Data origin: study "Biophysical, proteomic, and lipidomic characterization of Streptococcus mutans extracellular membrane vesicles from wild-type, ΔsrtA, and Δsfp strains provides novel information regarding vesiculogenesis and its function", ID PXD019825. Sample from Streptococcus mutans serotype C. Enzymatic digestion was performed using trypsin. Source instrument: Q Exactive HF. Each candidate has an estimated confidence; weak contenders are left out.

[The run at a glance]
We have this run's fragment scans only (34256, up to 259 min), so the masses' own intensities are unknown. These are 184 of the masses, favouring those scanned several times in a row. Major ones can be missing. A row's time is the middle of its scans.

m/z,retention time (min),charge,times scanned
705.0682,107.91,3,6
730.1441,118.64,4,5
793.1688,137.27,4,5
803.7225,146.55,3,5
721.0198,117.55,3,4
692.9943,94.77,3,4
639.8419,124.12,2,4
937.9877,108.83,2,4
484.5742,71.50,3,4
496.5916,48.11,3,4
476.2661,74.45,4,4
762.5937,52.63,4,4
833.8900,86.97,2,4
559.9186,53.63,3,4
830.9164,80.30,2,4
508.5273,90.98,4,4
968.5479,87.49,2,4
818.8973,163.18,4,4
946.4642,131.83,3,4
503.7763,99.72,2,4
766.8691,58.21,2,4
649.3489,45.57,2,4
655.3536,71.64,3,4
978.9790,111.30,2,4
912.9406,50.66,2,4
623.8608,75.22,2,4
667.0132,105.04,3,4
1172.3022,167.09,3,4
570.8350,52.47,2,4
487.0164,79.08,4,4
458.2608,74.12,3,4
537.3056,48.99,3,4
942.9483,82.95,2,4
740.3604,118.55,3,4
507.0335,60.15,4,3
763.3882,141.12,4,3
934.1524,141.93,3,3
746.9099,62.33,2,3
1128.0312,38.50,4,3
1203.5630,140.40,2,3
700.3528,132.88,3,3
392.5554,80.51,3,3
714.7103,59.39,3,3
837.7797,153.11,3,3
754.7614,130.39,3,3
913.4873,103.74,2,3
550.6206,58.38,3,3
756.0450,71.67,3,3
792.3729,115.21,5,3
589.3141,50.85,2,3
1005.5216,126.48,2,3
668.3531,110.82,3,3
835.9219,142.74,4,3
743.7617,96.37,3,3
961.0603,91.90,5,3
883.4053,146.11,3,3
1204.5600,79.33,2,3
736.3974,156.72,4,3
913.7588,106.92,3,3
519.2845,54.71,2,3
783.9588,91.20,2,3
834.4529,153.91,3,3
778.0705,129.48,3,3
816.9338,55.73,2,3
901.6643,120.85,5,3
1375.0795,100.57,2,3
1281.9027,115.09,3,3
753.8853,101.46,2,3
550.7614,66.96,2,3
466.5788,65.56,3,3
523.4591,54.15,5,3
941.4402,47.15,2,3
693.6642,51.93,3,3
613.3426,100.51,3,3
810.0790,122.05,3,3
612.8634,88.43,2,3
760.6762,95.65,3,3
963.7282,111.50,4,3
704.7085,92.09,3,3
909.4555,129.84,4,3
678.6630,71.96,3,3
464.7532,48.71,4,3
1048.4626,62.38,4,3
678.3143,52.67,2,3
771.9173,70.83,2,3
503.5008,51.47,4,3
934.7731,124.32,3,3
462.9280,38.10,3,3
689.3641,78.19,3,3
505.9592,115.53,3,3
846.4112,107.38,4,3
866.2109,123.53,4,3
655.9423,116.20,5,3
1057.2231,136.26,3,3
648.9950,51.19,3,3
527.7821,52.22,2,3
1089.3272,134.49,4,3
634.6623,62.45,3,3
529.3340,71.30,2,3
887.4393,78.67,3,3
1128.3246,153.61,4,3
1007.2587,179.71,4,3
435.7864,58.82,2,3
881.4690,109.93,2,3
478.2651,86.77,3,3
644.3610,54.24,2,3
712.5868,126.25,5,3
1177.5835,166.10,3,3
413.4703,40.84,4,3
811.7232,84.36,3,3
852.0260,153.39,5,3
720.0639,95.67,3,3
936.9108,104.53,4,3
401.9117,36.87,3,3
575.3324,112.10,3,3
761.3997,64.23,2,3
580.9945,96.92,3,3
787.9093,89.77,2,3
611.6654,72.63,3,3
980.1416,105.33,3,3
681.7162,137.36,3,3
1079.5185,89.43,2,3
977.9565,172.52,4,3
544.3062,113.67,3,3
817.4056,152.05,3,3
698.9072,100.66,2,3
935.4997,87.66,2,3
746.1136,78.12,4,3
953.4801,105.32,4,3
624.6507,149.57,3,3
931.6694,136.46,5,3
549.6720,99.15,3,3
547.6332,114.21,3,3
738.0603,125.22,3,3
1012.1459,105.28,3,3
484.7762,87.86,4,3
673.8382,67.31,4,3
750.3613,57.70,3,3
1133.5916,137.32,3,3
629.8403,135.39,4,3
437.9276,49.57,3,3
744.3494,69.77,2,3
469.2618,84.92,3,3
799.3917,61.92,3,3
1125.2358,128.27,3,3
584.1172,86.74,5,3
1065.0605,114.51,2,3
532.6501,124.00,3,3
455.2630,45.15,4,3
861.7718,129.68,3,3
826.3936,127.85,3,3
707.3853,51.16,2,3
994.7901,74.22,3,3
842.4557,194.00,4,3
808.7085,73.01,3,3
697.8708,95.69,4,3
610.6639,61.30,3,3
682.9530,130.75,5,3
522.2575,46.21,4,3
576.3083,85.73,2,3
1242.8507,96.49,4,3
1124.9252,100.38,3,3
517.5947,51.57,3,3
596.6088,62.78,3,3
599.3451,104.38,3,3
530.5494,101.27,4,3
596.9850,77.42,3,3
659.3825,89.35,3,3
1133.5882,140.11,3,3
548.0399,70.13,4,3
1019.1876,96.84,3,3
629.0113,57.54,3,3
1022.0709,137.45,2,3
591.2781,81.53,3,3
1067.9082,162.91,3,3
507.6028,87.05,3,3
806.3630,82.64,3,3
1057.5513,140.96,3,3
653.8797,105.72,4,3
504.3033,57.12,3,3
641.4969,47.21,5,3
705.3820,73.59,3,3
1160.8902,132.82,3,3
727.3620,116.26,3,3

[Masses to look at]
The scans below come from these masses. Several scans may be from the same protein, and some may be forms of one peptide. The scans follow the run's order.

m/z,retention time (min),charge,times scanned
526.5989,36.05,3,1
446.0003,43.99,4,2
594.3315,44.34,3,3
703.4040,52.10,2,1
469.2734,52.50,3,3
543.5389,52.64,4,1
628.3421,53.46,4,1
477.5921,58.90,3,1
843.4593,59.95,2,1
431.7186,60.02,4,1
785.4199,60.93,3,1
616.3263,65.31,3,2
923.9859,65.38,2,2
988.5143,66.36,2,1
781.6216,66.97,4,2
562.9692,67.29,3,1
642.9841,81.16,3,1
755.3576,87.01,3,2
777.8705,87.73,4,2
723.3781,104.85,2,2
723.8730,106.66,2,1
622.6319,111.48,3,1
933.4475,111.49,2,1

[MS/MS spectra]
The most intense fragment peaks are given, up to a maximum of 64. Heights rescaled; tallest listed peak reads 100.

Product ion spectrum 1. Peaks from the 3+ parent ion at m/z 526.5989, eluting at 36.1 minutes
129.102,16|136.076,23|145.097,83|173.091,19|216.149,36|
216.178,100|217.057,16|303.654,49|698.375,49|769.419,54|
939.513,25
Fragment assignments: 145.10: a2; 769.42: y7; 698.38: y6; 939.51: y9; 136.08: Imm-Y; 173.09: b2; 129.10: y1-H2O
First choice: TASEYSGLAVESHVK
Probability: 0.90

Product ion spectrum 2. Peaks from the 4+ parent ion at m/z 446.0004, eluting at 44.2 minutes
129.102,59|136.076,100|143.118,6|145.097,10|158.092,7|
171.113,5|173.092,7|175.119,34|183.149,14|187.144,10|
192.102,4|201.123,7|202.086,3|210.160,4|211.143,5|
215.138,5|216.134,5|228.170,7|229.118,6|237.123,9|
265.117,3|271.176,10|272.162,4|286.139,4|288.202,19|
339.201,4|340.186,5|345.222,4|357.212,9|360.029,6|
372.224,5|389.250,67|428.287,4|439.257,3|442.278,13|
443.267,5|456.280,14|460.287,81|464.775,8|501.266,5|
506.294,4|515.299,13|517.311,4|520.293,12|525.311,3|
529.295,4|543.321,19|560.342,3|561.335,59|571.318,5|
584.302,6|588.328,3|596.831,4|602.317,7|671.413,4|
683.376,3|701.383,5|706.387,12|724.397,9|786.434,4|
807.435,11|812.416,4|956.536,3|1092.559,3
Fragment assignments: 136.08: Imm-Y; 460.29: y4; 389.25: y3; 561.34: y5; 175.12: y1; 288.20: y2; 456.28: b4; 442.28: y4-H2O; 706.39: y6-H2O; 520.29: b10-H2O++; 807.44: y7-H2O; 145.10: int. TA-CO; 187.14: int. LT-CO; 271.18: y2-NH3; 724.40: y6; 237.12: int. TY-CO; 357.21: b3; 173.09: int. TA; 158.09: y1-NH3; 228.17: b2; 201.12: int. VE-CO; 602.32: b11-NH3++; 229.12: int. VE; 143.12: int. GL-CO; 340.19: b3-NH3; 216.13: int. SK; 211.14: b2-NH3; 372.22: y3-NH3; 171.11: int. GL; 215.14: int. LT; 428.29: a4; 529.30: b10++; 272.16: b5++; 786.43: b7; 339.20: b3-H2O; 286.14: int. DGL; 671.41: b6; 210.16: b2-H2O; 956.54: b9; 1092.56: y10-H2O; 265.12: int. TY; 439.26: b4-NH3
First choice: KVEVSKDGLTYTATLR
Probability: 0.99

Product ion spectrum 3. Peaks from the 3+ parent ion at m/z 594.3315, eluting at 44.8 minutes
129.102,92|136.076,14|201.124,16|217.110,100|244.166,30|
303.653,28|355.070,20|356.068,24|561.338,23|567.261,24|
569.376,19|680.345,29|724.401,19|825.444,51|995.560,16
Fragment assignments: 825.44: y7; 561.34: y5; 724.40: y6; 995.56: y9; 136.08: Imm-Y
First choice: KVEVSKDGLTYTATLR
Probability: 0.90

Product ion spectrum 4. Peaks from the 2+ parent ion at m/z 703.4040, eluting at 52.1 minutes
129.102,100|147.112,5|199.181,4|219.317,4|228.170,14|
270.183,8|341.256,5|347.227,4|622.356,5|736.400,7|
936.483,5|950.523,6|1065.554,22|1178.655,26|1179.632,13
Fragment assignments: 129.10: y1-H2O; 1178.66: y10; 1065.55: y9; 228.17: b2; 736.40: y6; 950.52: y8; 341.26: b3; 147.11: y1; 622.36: y5; 347.23: y3
First choice: VKIDTINFQTVK
Probability: 0.99

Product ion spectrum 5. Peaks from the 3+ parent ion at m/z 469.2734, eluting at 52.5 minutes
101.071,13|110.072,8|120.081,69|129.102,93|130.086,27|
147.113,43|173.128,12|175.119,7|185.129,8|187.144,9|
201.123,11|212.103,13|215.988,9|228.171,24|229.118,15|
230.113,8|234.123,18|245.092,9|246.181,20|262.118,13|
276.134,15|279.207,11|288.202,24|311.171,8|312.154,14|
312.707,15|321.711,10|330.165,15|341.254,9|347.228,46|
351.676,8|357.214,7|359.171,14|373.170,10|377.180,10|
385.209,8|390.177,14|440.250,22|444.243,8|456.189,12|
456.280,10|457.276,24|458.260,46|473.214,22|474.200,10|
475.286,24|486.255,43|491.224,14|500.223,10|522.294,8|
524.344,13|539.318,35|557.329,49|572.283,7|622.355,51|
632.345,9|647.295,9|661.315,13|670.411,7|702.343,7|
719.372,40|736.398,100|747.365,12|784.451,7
The same neutral mass as scan 4, at another charge and at about the same time. Recurring here: that scan's b2, b3, y1, y3, y5 and y6.
Fragment assignments: 736.40: y6; 129.10: y1-H2O; 120.08: Imm-F; 622.36: y5; 557.33: b5; 458.26: y4-NH3; 347.23: y3; 147.11: y1; 719.37: y6-NH3; 539.32: b5-H2O; 130.09: y1-NH3; 475.29: y4; 457.28: y4-H2O; 228.17: b2; 246.18: y2; 234.12: int. NF-CO; 330.17: int. IDT; 276.13: int. FQ; 229.12: int. ID; 359.17: int. FQT-H2O; 491.22: int. NFQT; 312.15: int. IDT-H2O; 390.18: int. NFQ; 262.12: int. NF; 101.07: Imm-Q; 212.10: int. QT-H2O; 173.13: int. TV-CO; 201.12: int. TV; 456.28: b4; 377.18: int. FQT; 341.25: b3; 230.11: int. QT; 357.21: int. KID; 670.41: b6; 784.45: b7
First choice: VKIDTINFQTVK
Probability: 0.99

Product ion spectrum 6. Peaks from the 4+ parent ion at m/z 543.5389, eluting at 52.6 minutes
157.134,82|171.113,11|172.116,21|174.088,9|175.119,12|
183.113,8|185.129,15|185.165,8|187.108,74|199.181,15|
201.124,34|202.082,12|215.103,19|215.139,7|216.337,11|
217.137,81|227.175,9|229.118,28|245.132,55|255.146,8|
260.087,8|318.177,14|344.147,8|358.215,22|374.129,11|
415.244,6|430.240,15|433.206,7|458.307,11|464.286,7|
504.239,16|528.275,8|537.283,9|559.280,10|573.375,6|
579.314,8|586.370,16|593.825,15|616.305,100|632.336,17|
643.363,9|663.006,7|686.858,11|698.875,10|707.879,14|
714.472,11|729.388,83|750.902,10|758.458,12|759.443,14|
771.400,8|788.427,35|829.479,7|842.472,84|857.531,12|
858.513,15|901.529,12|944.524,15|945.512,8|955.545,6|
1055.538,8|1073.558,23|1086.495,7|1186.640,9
Fragment assignments: 157.13: a2; 788.43: y8; 632.34: y6; 504.24: y5; 185.13: b2; 318.18: y3; 686.86: y13++; 750.90: y14++; 771.40: y8-NH3; 663.01: y19+++; 433.21: y4
First choice: AINSGDIKDLNELGVKADGNK
Probability: 0.90
Probably mixed in: MIILGESAPR (2+), giving 175.12: y1; 245.13: b2; 358.22: b3; 430.24: y4; 559.28: y5; 616.31: y6; 729.39: y7; 842.47: y8

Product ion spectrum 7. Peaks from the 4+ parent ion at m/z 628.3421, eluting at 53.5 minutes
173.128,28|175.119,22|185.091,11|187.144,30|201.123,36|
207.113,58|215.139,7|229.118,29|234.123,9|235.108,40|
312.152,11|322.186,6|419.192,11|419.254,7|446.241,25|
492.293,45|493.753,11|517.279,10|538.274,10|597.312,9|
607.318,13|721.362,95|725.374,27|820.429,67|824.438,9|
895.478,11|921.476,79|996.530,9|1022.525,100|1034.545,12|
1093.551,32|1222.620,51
Fragment assignments: 1222.62: y10; 201.12: a2; 229.12: b2; 725.37: y5; 175.12: y1; 1034.55: y17++; 895.48: y7; 312.15: b3-H2O; 996.53: y8; 597.31: y4; 824.44: y6
First choice: IDTINFQTVKKPETAVQMYKR
Probability: 0.90
Probably mixed in: YATTVNDGIFR (2+), giving 235.11: b2; 322.19: y2; 492.29: y4; 607.32: y5; 721.36: y6; 820.43: y7; 921.48: y8; 1022.53: y9

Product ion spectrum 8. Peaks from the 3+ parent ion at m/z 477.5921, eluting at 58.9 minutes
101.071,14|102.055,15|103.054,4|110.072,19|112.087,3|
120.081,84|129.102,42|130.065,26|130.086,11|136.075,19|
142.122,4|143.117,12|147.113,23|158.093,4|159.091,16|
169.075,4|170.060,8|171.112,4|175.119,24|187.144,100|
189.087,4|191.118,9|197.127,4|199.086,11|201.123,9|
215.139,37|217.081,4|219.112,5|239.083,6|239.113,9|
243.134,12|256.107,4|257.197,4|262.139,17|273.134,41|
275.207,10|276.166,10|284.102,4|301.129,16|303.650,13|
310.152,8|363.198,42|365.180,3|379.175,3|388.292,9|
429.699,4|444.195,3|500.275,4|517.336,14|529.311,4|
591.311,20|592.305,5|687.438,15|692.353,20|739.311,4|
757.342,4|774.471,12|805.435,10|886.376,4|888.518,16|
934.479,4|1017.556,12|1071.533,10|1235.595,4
Fragment assignments: 129.10: y1-H2O; 273.13: a2; 147.11: y1; 301.13: b2; 159.09: Imm-W; 888.52: y8; 687.44: y6; 102.06: Imm-E; 517.34: y4; 774.47: y7; 1017.56: y9; 130.09: y1-NH3; 275.21: y2; 388.29: y3; 284.10: b2-NH3; 500.28: y9-H2O++; 257.20: y2-H2O
First choice: NWLENSGLELKK
Probability: 0.99
Probably mixed in: TLFATHYHELTDLSTR (4+), giving 175.12: y1; 215.14: b2; 276.17: y2; 363.20: y3; 591.31: y5; 692.35: y6; 805.44: y7; 934.48: y8

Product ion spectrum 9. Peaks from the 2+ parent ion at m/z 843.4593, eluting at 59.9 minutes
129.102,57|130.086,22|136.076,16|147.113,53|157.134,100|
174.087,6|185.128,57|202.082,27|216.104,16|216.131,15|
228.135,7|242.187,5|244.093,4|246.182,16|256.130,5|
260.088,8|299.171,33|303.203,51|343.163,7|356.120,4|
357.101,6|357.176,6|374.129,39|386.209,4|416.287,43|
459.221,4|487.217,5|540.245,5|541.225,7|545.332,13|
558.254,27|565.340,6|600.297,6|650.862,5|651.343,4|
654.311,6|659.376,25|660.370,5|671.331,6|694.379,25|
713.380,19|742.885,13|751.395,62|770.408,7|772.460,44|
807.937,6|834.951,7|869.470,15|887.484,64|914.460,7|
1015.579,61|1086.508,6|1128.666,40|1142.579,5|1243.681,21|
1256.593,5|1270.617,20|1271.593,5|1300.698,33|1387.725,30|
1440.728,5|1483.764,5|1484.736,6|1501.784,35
Compared with scan 6, the neutral mass is about 485.22 Da lighter. The peaks in common include that scan's b2. Moved by the same mass: scan 6's y6 to 147.11 (y1 here), y8 to 303.20 (y3 here).
Fragment assignments: 157.13: a2; 887.48: y8; 751.40: y14++; 1015.58: y9; 185.13: b2; 129.10: y1-H2O; 147.11: y1; 303.20: y3; 772.46: y7; 416.29: y4; 1128.67: y10; 374.13: int. NSGD; 1501.78: y14; 299.17: b3; 1300.70: y12; 1387.73: y13; 558.25: b6; 202.08: int. NS; 659.38: y6; 694.38: y13++; 130.09: y1-NH3; 1243.68: y11; 1270.62: b12; 246.18: y2; 869.47: y8-H2O; 742.89: y14-NH3++; 545.33: y5; 260.09: int. SGD; 834.95: p-NH3++; 770.41: b15++; 228.14: int. IN; 541.23: b6-NH3; 343.16: int. DLN; 914.46: b9; 174.09: int. NS-CO; 1484.74: y14-NH3; 671.33: b7; 807.94: y15++; 654.31: b7-NH3; 357.18: int. LNE; 242.19: int. IK; 540.25: b6-H2O; 650.86: y12++; 1440.73: b14; 1483.76: y14-H2O; 244.09: int. NE; 386.21: b4
First choice: AINSGDIKDLNELGVK
Probability: 0.99

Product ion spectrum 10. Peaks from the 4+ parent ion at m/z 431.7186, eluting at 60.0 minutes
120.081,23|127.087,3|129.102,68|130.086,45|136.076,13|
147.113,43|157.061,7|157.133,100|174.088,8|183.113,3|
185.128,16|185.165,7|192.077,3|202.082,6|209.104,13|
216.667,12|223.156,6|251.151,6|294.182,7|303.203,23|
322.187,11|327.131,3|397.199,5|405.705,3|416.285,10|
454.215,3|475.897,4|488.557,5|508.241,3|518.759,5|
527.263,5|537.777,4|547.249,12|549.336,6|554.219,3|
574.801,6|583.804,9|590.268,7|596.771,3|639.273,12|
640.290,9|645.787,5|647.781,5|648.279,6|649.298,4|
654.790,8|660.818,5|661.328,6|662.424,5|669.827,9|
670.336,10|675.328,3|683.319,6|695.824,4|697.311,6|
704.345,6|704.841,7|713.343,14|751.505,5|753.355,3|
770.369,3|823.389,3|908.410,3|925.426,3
Relative to scan 9, the neutral mass is about 37.94 Da heavier. The peaks in common include scan 9's b2, y1, y3 and y4. Moved by the same mass, divided by the ion's charge: that scan's y6 to 697.31, y8 to 925.43, y12++ to 669.83, y13++ to 713.34, y14++ to 770.37.
Fragment assignments: 157.13: a2; 129.10: y1-H2O; 130.09: y1-NH3; 147.11: y1; 303.20: y3; 185.13: b2; 713.34: y13++; 416.29: y4; 669.83: y12++; 583.80: y10++; 654.79: b12++; 174.09: int. NS-CO; 704.84: y13-NH3++; 574.80: y10-H2O++; 697.31: y6; 661.33: y12-NH3++; 202.08: int. NS; 704.35: y13-H2O++; 518.76: y9-NH3++; 397.20: y7-NH3++; 645.79: b12-H2O++; 660.82: y12-H2O++; 527.26: y9++; 475.90: y13+++; 925.43: y8; 770.37: y14++; 454.22: y8-H2O++; 405.71: y7++; 908.41: y8-NH3
First choice: AINSGDIKDLNELGVK plus a calcium ion in place of two protons (+37.947 Da), site not determined
Probability: 0.90

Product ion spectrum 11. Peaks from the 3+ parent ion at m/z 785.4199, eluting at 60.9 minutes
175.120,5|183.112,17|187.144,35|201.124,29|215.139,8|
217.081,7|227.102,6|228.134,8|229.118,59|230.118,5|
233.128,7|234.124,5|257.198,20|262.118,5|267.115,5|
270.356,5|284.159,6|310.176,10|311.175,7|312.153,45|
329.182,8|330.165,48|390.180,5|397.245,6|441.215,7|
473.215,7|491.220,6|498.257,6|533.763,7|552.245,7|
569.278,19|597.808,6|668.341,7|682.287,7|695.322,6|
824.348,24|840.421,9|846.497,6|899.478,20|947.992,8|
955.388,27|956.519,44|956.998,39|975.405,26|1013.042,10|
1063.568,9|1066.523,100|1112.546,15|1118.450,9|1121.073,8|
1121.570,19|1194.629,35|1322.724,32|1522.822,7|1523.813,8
Compared with scan 7, this peptide measures about 156.10 Da lighter. Shared peaks include that scan's b2. Shifted by that mass: scan 7's y4 to 441.22 (y3 here), y5 to 569.28 (y4 here), y6 to 668.34 (y5 here), y8 to 840.42 (y7 here), y10 to 1066.52 (y9 here).
Fragment assignments: 1066.52: y9; 229.12: b2; 330.17: b3; 312.15: b3-H2O; 1194.63: y10; 187.14: int. TI-CO; 1322.72: y11; 201.12: a2; 899.48: y15++; 257.20: int. KK; 569.28: y4; 1121.57: y19++ isotope; 310.18: y2; 1013.04: y17++; 1063.57: y18++; 840.42: y7; 329.18: int. TIN; 228.13: int. IN; 1121.07: y19++; 947.99: y16-NH3++; 1523.81: y13 isotope; 215.14: int. TI; 1522.82: y13; 217.08: int. DT; 441.22: y3; 552.25: y4-NH3; 533.76: y9++; 668.34: y5; 227.10: int. PE; 498.26: int. PETAV; 491.22: int. NFQT; 597.81: y10++; 234.12: int. NF-CO; 262.12: int. NF
First choice: IDTINFQTVKKPETAVQMYK
Probability: 0.99

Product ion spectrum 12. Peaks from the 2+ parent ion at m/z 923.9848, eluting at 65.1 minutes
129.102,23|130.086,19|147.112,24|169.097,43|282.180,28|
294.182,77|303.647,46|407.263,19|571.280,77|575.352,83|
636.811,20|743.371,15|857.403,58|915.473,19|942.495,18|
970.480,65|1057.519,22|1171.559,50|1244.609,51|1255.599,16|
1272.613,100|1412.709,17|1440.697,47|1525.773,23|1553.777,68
Fragment assignments: 1272.61: b12; 575.35: y5; 294.18: y2; 571.28: b5; 1553.78: b15; 970.48: b9; 857.40: b8; 1244.61: a12; 1171.56: b11; 1440.70: b14; 169.10: int. PA; 282.18: int. PAL; 147.11: y1; 129.10: y1-H2O; 1057.52: b10; 636.81: b12++; 915.47: p-NH3++; 130.09: y1-NH3; 407.26: y3; 942.50: a9; 1412.71: a14; 1255.60: b12-NH3; 743.37: b7
First choice: RGELDTANISNTPALFK
Probability: 0.99

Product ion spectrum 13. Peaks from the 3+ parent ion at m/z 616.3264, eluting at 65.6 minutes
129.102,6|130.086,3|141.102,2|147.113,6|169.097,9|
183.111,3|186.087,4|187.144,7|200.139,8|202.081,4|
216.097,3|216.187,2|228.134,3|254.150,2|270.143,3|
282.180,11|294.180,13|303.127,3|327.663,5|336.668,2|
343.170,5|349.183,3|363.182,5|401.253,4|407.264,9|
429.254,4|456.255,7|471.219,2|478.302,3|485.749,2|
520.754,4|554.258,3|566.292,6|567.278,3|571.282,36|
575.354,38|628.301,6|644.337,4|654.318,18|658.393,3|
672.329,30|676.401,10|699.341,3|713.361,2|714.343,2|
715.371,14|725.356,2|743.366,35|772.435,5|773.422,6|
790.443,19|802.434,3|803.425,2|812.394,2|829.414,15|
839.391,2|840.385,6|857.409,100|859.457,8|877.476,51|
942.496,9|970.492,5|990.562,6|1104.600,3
Same neutral mass as scan 12, in a different charge state and at about the same time. Recurring here: scan 12's b5, b7, b8, b9, y1, y2, y3 and y5.
Fragment assignments: 857.41: b8; 877.48: y8; 575.35: y5; 571.28: b5; 743.37: b7; 672.33: b6; 790.44: y7; 654.32: b6-H2O; 829.41: a8; 715.37: a7; 294.18: y2; 282.18: int. PAL; 676.40: y6; 407.26: y3; 942.50: a9; 169.10: int. PA; 200.14: int. NI-CO; 859.46: y8-H2O; 456.26: b4; 147.11: y1; 840.39: b8-NH3; 990.56: y9; 628.30: b12-NH3++; 129.10: y1-H2O; 773.42: y7-NH3; 970.49: b9; 343.17: b3; 772.44: y7-H2O; 363.18: b7-H2O++; 327.66: b6-H2O++; 520.75: b10-NH3++; 186.09: int. AN; 644.34: a6; 202.08: int. SN; 1104.60: y10; 478.30: y4; 130.09: y1-NH3; 216.10: int. NT; 303.13: int. SNT; 554.26: b5-NH3; 228.13: int. NI; 270.14: int. TPA; 658.39: y6-H2O; 725.36: b7-H2O; 141.10: int. PA-CO; 336.67: b6++; 839.39: b8-H2O; 485.75: b9++
First choice: RGELDTANISNTPALFK
Probability: 0.99

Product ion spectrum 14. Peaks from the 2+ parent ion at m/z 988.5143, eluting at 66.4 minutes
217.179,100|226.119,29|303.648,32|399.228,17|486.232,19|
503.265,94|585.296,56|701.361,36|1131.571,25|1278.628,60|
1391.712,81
Fragment assignments: 503.27: y4; 1391.71: y12; 1278.63: y11; 585.30: b6; 701.36: y6; 226.12: int. PQ; 1131.57: y10; 486.23: b5
First choice: ADGNKVIFTLESPTPQMK
Probability: 0.90

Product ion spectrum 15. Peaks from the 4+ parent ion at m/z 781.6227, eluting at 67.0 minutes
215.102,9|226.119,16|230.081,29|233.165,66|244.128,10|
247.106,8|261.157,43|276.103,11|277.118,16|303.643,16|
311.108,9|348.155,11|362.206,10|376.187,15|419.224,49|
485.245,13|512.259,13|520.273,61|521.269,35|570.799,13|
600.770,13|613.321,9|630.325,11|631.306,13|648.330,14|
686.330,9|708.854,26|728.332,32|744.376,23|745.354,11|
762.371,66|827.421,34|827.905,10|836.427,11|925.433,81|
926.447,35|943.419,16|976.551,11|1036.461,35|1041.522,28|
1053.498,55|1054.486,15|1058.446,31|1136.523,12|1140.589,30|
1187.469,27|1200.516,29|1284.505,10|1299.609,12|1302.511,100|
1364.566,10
Fragment assignments: 925.43: y8; 762.37: y7; 520.27: y5; 1053.50: y9; 419.22: y4; 261.16: y2; 1036.46: y9-NH3; 521.27: b10++; 827.42: b8; 1140.59: b11; 1200.52: y10; 1041.52: b10; 708.85: b13++; 744.38: b14++; 277.12: int. FE; 648.33: y6; 631.31: y6-NH3; 600.77: y10++; 570.80: b11++; 512.26: b10-H2O++; 485.25: b5; 1136.52: y10-CH4SO; 745.35: y7-NH3; 836.43: b16-H2O++; 348.16: int. FEA; 276.10: int. M[Oxidation]Q; 630.33: y6-H2O; 362.21: y3; 244.13: y2-NH3; 215.10: int. DV
First choice: ANKGNKDVVDVFEATTAYM[Oxidation]QYNQTGTNK
Probability: 0.99
Probably mixed in: FLDEDSQSESMFK (2+), giving 376.19: b3; 943.42: y8; 1058.45: y9; 1302.51: y11

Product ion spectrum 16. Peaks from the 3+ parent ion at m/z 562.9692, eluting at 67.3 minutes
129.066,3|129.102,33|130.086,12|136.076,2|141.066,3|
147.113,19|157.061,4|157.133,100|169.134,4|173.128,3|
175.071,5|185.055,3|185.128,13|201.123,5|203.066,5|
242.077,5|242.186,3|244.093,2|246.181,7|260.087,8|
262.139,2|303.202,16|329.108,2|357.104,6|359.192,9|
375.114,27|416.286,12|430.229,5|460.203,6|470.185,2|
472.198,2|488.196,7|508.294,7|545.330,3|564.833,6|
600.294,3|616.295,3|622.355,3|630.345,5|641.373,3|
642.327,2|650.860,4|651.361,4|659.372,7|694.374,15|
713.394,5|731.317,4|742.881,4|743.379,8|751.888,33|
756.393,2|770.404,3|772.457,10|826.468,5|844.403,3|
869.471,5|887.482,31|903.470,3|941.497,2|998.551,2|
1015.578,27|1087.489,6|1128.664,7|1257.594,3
Against scan 9, the neutral mass is about 0.98 Da heavier. The peaks in common include scan 9's y5, y6, y7, y8, y9, y10, y12++ and y13++. Shifted by that mass, divided by the ion's charge: that scan's y14++ to 751.89.
Fragment assignments: 157.13: a2; 751.89: y14++; 129.10: y1-H2O; 887.48: y8; 375.11: int. N[Deamidated]SGD; 1015.58: y9; 147.11: y1; 303.20: y3; 694.37: y13++; 185.13: b2; 416.29: y4; 130.09: y1-NH3; 772.46: y7; 260.09: int. N[Deamidated]SG; 743.38: y14-NH3++; 659.37: y6; 1128.66: y10; 508.29: y9++; 246.18: y2; 564.83: y10++; 203.07: int. N[Deamidated]S; 242.08: int. N[Deamidated]SG-H2O; 175.07: int. N[Deamidated]S-CO; 869.47: y8-H2O; 651.36: y12++ isotope; 742.88: y14-H2O++; 650.86: y12++; 545.33: y5; 242.19: int. IK; 185.06: int. N[Deamidated]S-H2O; 998.55: y9-NH3; 244.09: int. NE
First choice: AIN[Deamidated]SGDIKDLNELGVK
Probability: 0.98

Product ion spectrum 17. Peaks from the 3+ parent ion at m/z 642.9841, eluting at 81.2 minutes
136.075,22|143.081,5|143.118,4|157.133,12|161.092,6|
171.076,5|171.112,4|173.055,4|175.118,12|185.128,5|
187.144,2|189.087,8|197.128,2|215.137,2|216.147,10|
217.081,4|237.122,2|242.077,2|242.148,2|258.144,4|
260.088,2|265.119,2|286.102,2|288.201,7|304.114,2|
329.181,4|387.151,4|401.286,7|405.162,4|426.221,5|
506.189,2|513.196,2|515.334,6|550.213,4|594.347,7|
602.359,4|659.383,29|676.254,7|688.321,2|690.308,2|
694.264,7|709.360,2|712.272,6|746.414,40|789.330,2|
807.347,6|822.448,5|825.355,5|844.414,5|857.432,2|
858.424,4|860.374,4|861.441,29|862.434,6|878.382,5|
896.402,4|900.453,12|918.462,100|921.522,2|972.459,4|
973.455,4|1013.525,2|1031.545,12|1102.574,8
Fragment assignments: 918.46: y9; 746.41: y7; 861.44: y8; 659.38: y6; 136.08: Imm-Y; 157.13: int. IA-CO; 900.45: y9-H2O; 1031.55: y10; 175.12: y1; 1102.57: y11; 189.09: b2; 288.20: y2; 694.26: b7-H2O; 401.29: y3; 515.33: y4; 807.35: b8-H2O; 161.09: a2; 712.27: b7; 878.38: b9-H2O; 825.36: b8; 844.41: y8-NH3; 171.08: b2-H2O; 185.13: int. IA; 217.08: int. TD; 258.14: int. SGI; 171.11: int. GI; 550.21: b5-H2O; 143.12: int. GI-CO; 405.16: b4; 387.15: b4-H2O; 329.18: int. SGIA; 602.36: y5; 173.06: int. GN[Deamidated]; 896.40: b9; 304.11: b3; 242.15: int. GIA; 237.12: int. TY-CO; 286.10: b3-H2O; 242.08: int. GN[Deamidated]S-H2O; 1013.53: y10-H2O; 260.09: int. GN[Deamidated]S; 265.12: int. TY
First choice: STDTYSGIAIGN[Deamidated]SGSNLLR
Probability: 0.99

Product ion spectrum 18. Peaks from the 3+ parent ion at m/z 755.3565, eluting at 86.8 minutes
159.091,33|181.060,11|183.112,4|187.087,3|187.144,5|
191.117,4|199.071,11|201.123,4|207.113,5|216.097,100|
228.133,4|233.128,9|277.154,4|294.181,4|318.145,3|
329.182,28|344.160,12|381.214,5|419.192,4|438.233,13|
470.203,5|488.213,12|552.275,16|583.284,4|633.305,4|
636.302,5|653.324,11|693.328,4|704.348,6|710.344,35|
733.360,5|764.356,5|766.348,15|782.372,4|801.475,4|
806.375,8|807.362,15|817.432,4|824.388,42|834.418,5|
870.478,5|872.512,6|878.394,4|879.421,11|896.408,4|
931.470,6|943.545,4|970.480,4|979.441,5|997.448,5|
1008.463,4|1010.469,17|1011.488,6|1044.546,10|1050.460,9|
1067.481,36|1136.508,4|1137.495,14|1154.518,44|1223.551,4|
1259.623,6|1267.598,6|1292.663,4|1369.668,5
Fragment assignments: 216.10: b2; 1154.52: y11; 824.39: y8; 1067.48: y10; 710.34: y7; 159.09: Imm-W; 329.18: b3; 1010.47: y9; 552.28: y5; 807.36: y8-NH3; 766.35: y14++; 1137.50: y11-NH3; 438.23: y4; 653.32: y6; 199.07: b2-NH3; 1050.46: y10-NH3; 806.38: y8-H2O; 1267.60: y12; 979.44: b9-H2O; 636.30: b6; 733.36: b7; 381.21: y3; 997.45: b9; 896.41: b8; 294.18: y2; 1136.51: y11-H2O; 183.11: int. LS-H2O; 201.12: int. LS; 693.33: y7-NH3; 878.39: b8-H2O; 277.15: y2-NH3; 419.19: int. GPYT; 318.15: int. GPY
First choice: SQIYSGPYTLSGWNGTNGSFK
Probability: 0.99

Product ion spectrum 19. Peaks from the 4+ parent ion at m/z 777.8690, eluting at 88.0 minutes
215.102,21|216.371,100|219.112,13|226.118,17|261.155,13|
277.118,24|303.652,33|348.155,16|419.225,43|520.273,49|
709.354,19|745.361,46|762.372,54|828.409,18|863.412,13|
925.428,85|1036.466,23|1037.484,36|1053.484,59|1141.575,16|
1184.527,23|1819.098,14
Fragment assignments: 925.43: y8; 1053.48: y9; 762.37: y7; 520.27: y5; 745.36: y7-NH3; 419.23: y4; 277.12: int. FE; 1036.47: y9-NH3; 1184.53: y10; 215.10: int. DV; 709.35: b13++; 828.41: b8; 1141.58: b11; 348.16: int. FEA; 261.16: y2
First choice: AN[Deamidated]KGNKDVVDVFEATTAYMQYNQTGTNK
Probability: 0.45
Alternative assignments: ANKGN[Deamidated]KDVVDVFEATTAYMQYNQTGTNK (0.40)
The doubt is over which residue is modified.

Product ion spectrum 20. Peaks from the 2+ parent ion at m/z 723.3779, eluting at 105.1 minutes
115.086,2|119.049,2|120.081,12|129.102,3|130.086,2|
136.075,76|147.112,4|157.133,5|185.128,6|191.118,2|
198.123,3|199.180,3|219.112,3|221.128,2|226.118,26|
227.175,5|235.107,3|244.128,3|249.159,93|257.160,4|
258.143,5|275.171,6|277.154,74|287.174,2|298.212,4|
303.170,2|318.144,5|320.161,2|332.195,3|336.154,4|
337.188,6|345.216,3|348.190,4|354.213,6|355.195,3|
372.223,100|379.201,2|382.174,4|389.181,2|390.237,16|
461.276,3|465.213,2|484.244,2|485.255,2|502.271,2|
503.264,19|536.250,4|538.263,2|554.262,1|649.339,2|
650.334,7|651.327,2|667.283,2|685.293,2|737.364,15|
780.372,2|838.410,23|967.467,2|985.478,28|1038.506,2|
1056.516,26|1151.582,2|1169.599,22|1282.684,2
Fragment assignments: 372.22: y3; 249.16: a2; 136.08: Imm-Y; 277.15: b2; 985.48: y8; 226.12: int. PQ; 1056.52: y9; 838.41: y7; 1169.60: y10; 503.26: y4; 390.24: b3; 737.36: y6; 120.08: Imm-F; 650.33: y5; 275.17: y2; 185.13: int. LA; 354.21: y3-H2O; 227.18: int. LL; 318.14: int. FTS-H2O; 157.13: int. LA-CO; 258.14: y2-NH3; 147.11: y1; 298.21: int. LLA; 257.16: y2-H2O; 336.15: int. FTS; 355.20: y3-NH3; 461.28: b4; 235.11: int. SF; 199.18: int. LL-CO; 198.12: int. PQ-CO; 332.20: int. LAF; 129.10: y1-H2O; 219.11: int. AF; 485.26: y4-H2O; 130.09: y1-NH3; 967.47: y8-H2O; 1038.51: y9-H2O; 320.16: int. AFT; 1282.68: y11; 191.12: int. AF-CO; 1151.58: y10-H2O
First choice: YLLAFTSFMPQK
Probability: 0.99

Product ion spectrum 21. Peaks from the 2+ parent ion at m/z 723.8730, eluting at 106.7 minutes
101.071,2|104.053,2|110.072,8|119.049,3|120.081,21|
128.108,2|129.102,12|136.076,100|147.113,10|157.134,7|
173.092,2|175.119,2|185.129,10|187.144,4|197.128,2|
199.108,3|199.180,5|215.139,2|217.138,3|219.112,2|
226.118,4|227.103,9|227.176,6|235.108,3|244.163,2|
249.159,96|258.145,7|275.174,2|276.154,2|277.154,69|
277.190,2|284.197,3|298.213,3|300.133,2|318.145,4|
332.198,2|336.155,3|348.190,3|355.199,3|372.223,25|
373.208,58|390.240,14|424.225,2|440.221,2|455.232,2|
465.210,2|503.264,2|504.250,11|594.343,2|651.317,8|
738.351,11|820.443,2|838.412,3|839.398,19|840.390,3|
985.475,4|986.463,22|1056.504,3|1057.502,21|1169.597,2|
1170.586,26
Relative to scan 20, this peptide measures about 0.99 Da heavier. Shared peaks include scan 20's b2, b3 and y1. Shifted by that mass: that scan's y2 to 276.15, y3 to 373.21, y4 to 504.25, y5 to 651.32, y6 to 738.35.
Fragment assignments: 136.08: Imm-Y; 249.16: a2; 277.15: b2; 373.21: y3; 1170.59: y10; 372.22: b3-H2O; 986.46: y8; 1057.50: y9; 120.08: Imm-F; 839.40: y7; 390.24: b3; 129.10: y1-H2O; 504.25: y4; 738.35: y6; 147.11: y1; 185.13: int. LA; 227.10: int. PQ[Deamidated]; 651.32: y5; 258.15: y2-H2O; 157.13: int. LA-CO; 227.18: int. LL; 199.18: int. LL-CO; 318.15: int. FTS-H2O; 199.11: int. PQ[Deamidated]-CO; 355.20: y3-H2O; 235.11: int. SF; 298.21: int. LLA; 336.16: int. FTS; 276.15: y2; 104.05: Imm-M; 332.20: int. LAF; 219.11: int. AF
First choice: YLLAFTSFMPQ[Deamidated]K
Probability: 0.98

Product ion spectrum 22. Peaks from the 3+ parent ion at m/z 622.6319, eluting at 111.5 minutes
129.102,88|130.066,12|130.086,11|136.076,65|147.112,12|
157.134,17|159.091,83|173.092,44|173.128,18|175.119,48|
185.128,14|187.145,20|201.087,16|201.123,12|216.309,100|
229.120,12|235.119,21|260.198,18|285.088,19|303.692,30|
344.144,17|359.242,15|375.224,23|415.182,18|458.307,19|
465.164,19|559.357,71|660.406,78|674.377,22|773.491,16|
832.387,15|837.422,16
Fragment assignments: 129.10: y1-H2O; 159.09: Imm-W; 136.08: Imm-Y; 173.09: a2; 375.22: y3; 674.38: y6; 465.16: int. DYDA; 260.20: y2; 415.18: int. DDLA; 344.14: int. LDD; 837.42: y7; 201.09: b2; 147.11: y1; 130.09: y1-NH3
First choice: AELDDLAWDYDAIDIK
Probability: 0.90

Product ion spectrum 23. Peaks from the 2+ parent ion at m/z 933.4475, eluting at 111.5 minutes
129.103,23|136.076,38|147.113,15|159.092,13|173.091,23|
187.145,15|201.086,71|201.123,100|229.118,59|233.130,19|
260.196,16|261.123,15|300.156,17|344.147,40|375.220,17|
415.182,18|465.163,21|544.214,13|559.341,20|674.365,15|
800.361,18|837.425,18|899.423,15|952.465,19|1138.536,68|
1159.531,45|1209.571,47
The same neutral mass as scan 22, in a different charge state and at about the same time. Shared peaks include scan 22's b2, y1, y2, y3, y6 and y7.
Fragment assignments: 201.12: int. LD-CO; 201.09: b2; 1138.54: y9; 229.12: int. LD; 1209.57: y10; 136.08: Imm-Y; 129.10: y1-H2O; 173.09: a2; 465.16: int. DYDA; 559.34: y5; 952.47: y8; 415.18: int. DDLA; 837.43: y7; 375.22: y3; 300.16: int. DLA; 260.20: y2; 674.37: y6; 147.11: y1; 544.21: b5; 159.09: Imm-W
First choice: AELDDLAWDYDAIDIK
Probability: 0.99

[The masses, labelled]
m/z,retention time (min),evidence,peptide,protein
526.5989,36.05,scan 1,TASEYSGLAVESHVK,oppA
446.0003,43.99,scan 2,KVEVSKDGLTYTATLR,oppA
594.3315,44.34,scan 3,KVEVSKDGLTYTATLR,oppA
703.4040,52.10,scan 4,VKIDTINFQTVK,oppA
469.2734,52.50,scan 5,VKIDTINFQTVK,oppA
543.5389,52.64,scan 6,AINSGDIKDLNELGVKADGNK,oppA
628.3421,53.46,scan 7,IDTINFQTVKKPETAVQMYKR,oppA
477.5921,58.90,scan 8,NWLENSGLELKK,Arsenate reductase family protein (A0AAX1K2Y7)
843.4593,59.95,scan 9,AINSGDIKDLNELGVK,oppA
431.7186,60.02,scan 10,"AINSGDIKDLNELGVK plus a calcium ion in place of two protons (+37.947 Da), site not determined",oppA
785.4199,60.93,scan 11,IDTINFQTVKKPETAVQMYK,oppA
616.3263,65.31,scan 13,RGELDTANISNTPALFK,oppA
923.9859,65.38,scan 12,RGELDTANISNTPALFK,oppA
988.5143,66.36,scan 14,ADGNKVIFTLESPTPQMK,oppA
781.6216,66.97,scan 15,ANKGNKDVVDVFEATTAYM[Oxidation]QYNQTGTNK,oppA
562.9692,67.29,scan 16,AIN[Deamidated]SGDIKDLNELGVK,oppA
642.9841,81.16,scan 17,STDTYSGIAIGN[Deamidated]SGSNLLR,oppA
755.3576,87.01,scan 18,SQIYSGPYTLSGWNGTNGSFK,oppA
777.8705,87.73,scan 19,AN[Deamidated]KGNKDVVDVFEATTAYMQYNQTGTNK (site uncertain),oppA
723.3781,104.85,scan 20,YLLAFTSFMPQK,oppA
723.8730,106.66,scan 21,YLLAFTSFMPQ[Deamidated]K,oppA
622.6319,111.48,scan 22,AELDDLAWDYDAIDIK,Arsenate reductase family protein (A0AAX1K2Y7)
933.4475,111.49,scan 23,AELDDLAWDYDAIDIK,Arsenate reductase family protein (A0AAX1K2Y7)

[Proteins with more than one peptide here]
- Scans 1, 2, 3, 4, 5, 6, 7, 9, 10, 11, 12, 13, 14, 15, 16, 17, 18, 19, 20 and 21: 13 peptides of Oligopeptide ABC transporter, substrate-binding protein OppA (oppA, Q8DW25). These scans cover residues 56-74, 88-103, 131-145, 149-194, 211-231 and 244-310 of its 549 residues.
- Scans 8, 22 and 23: 2 peptides of Arsenate reductase family protein (IGS65_000510, A0AAX1K2Y7). These scans cover residues 18-33 and 44-55 of its 117 residues.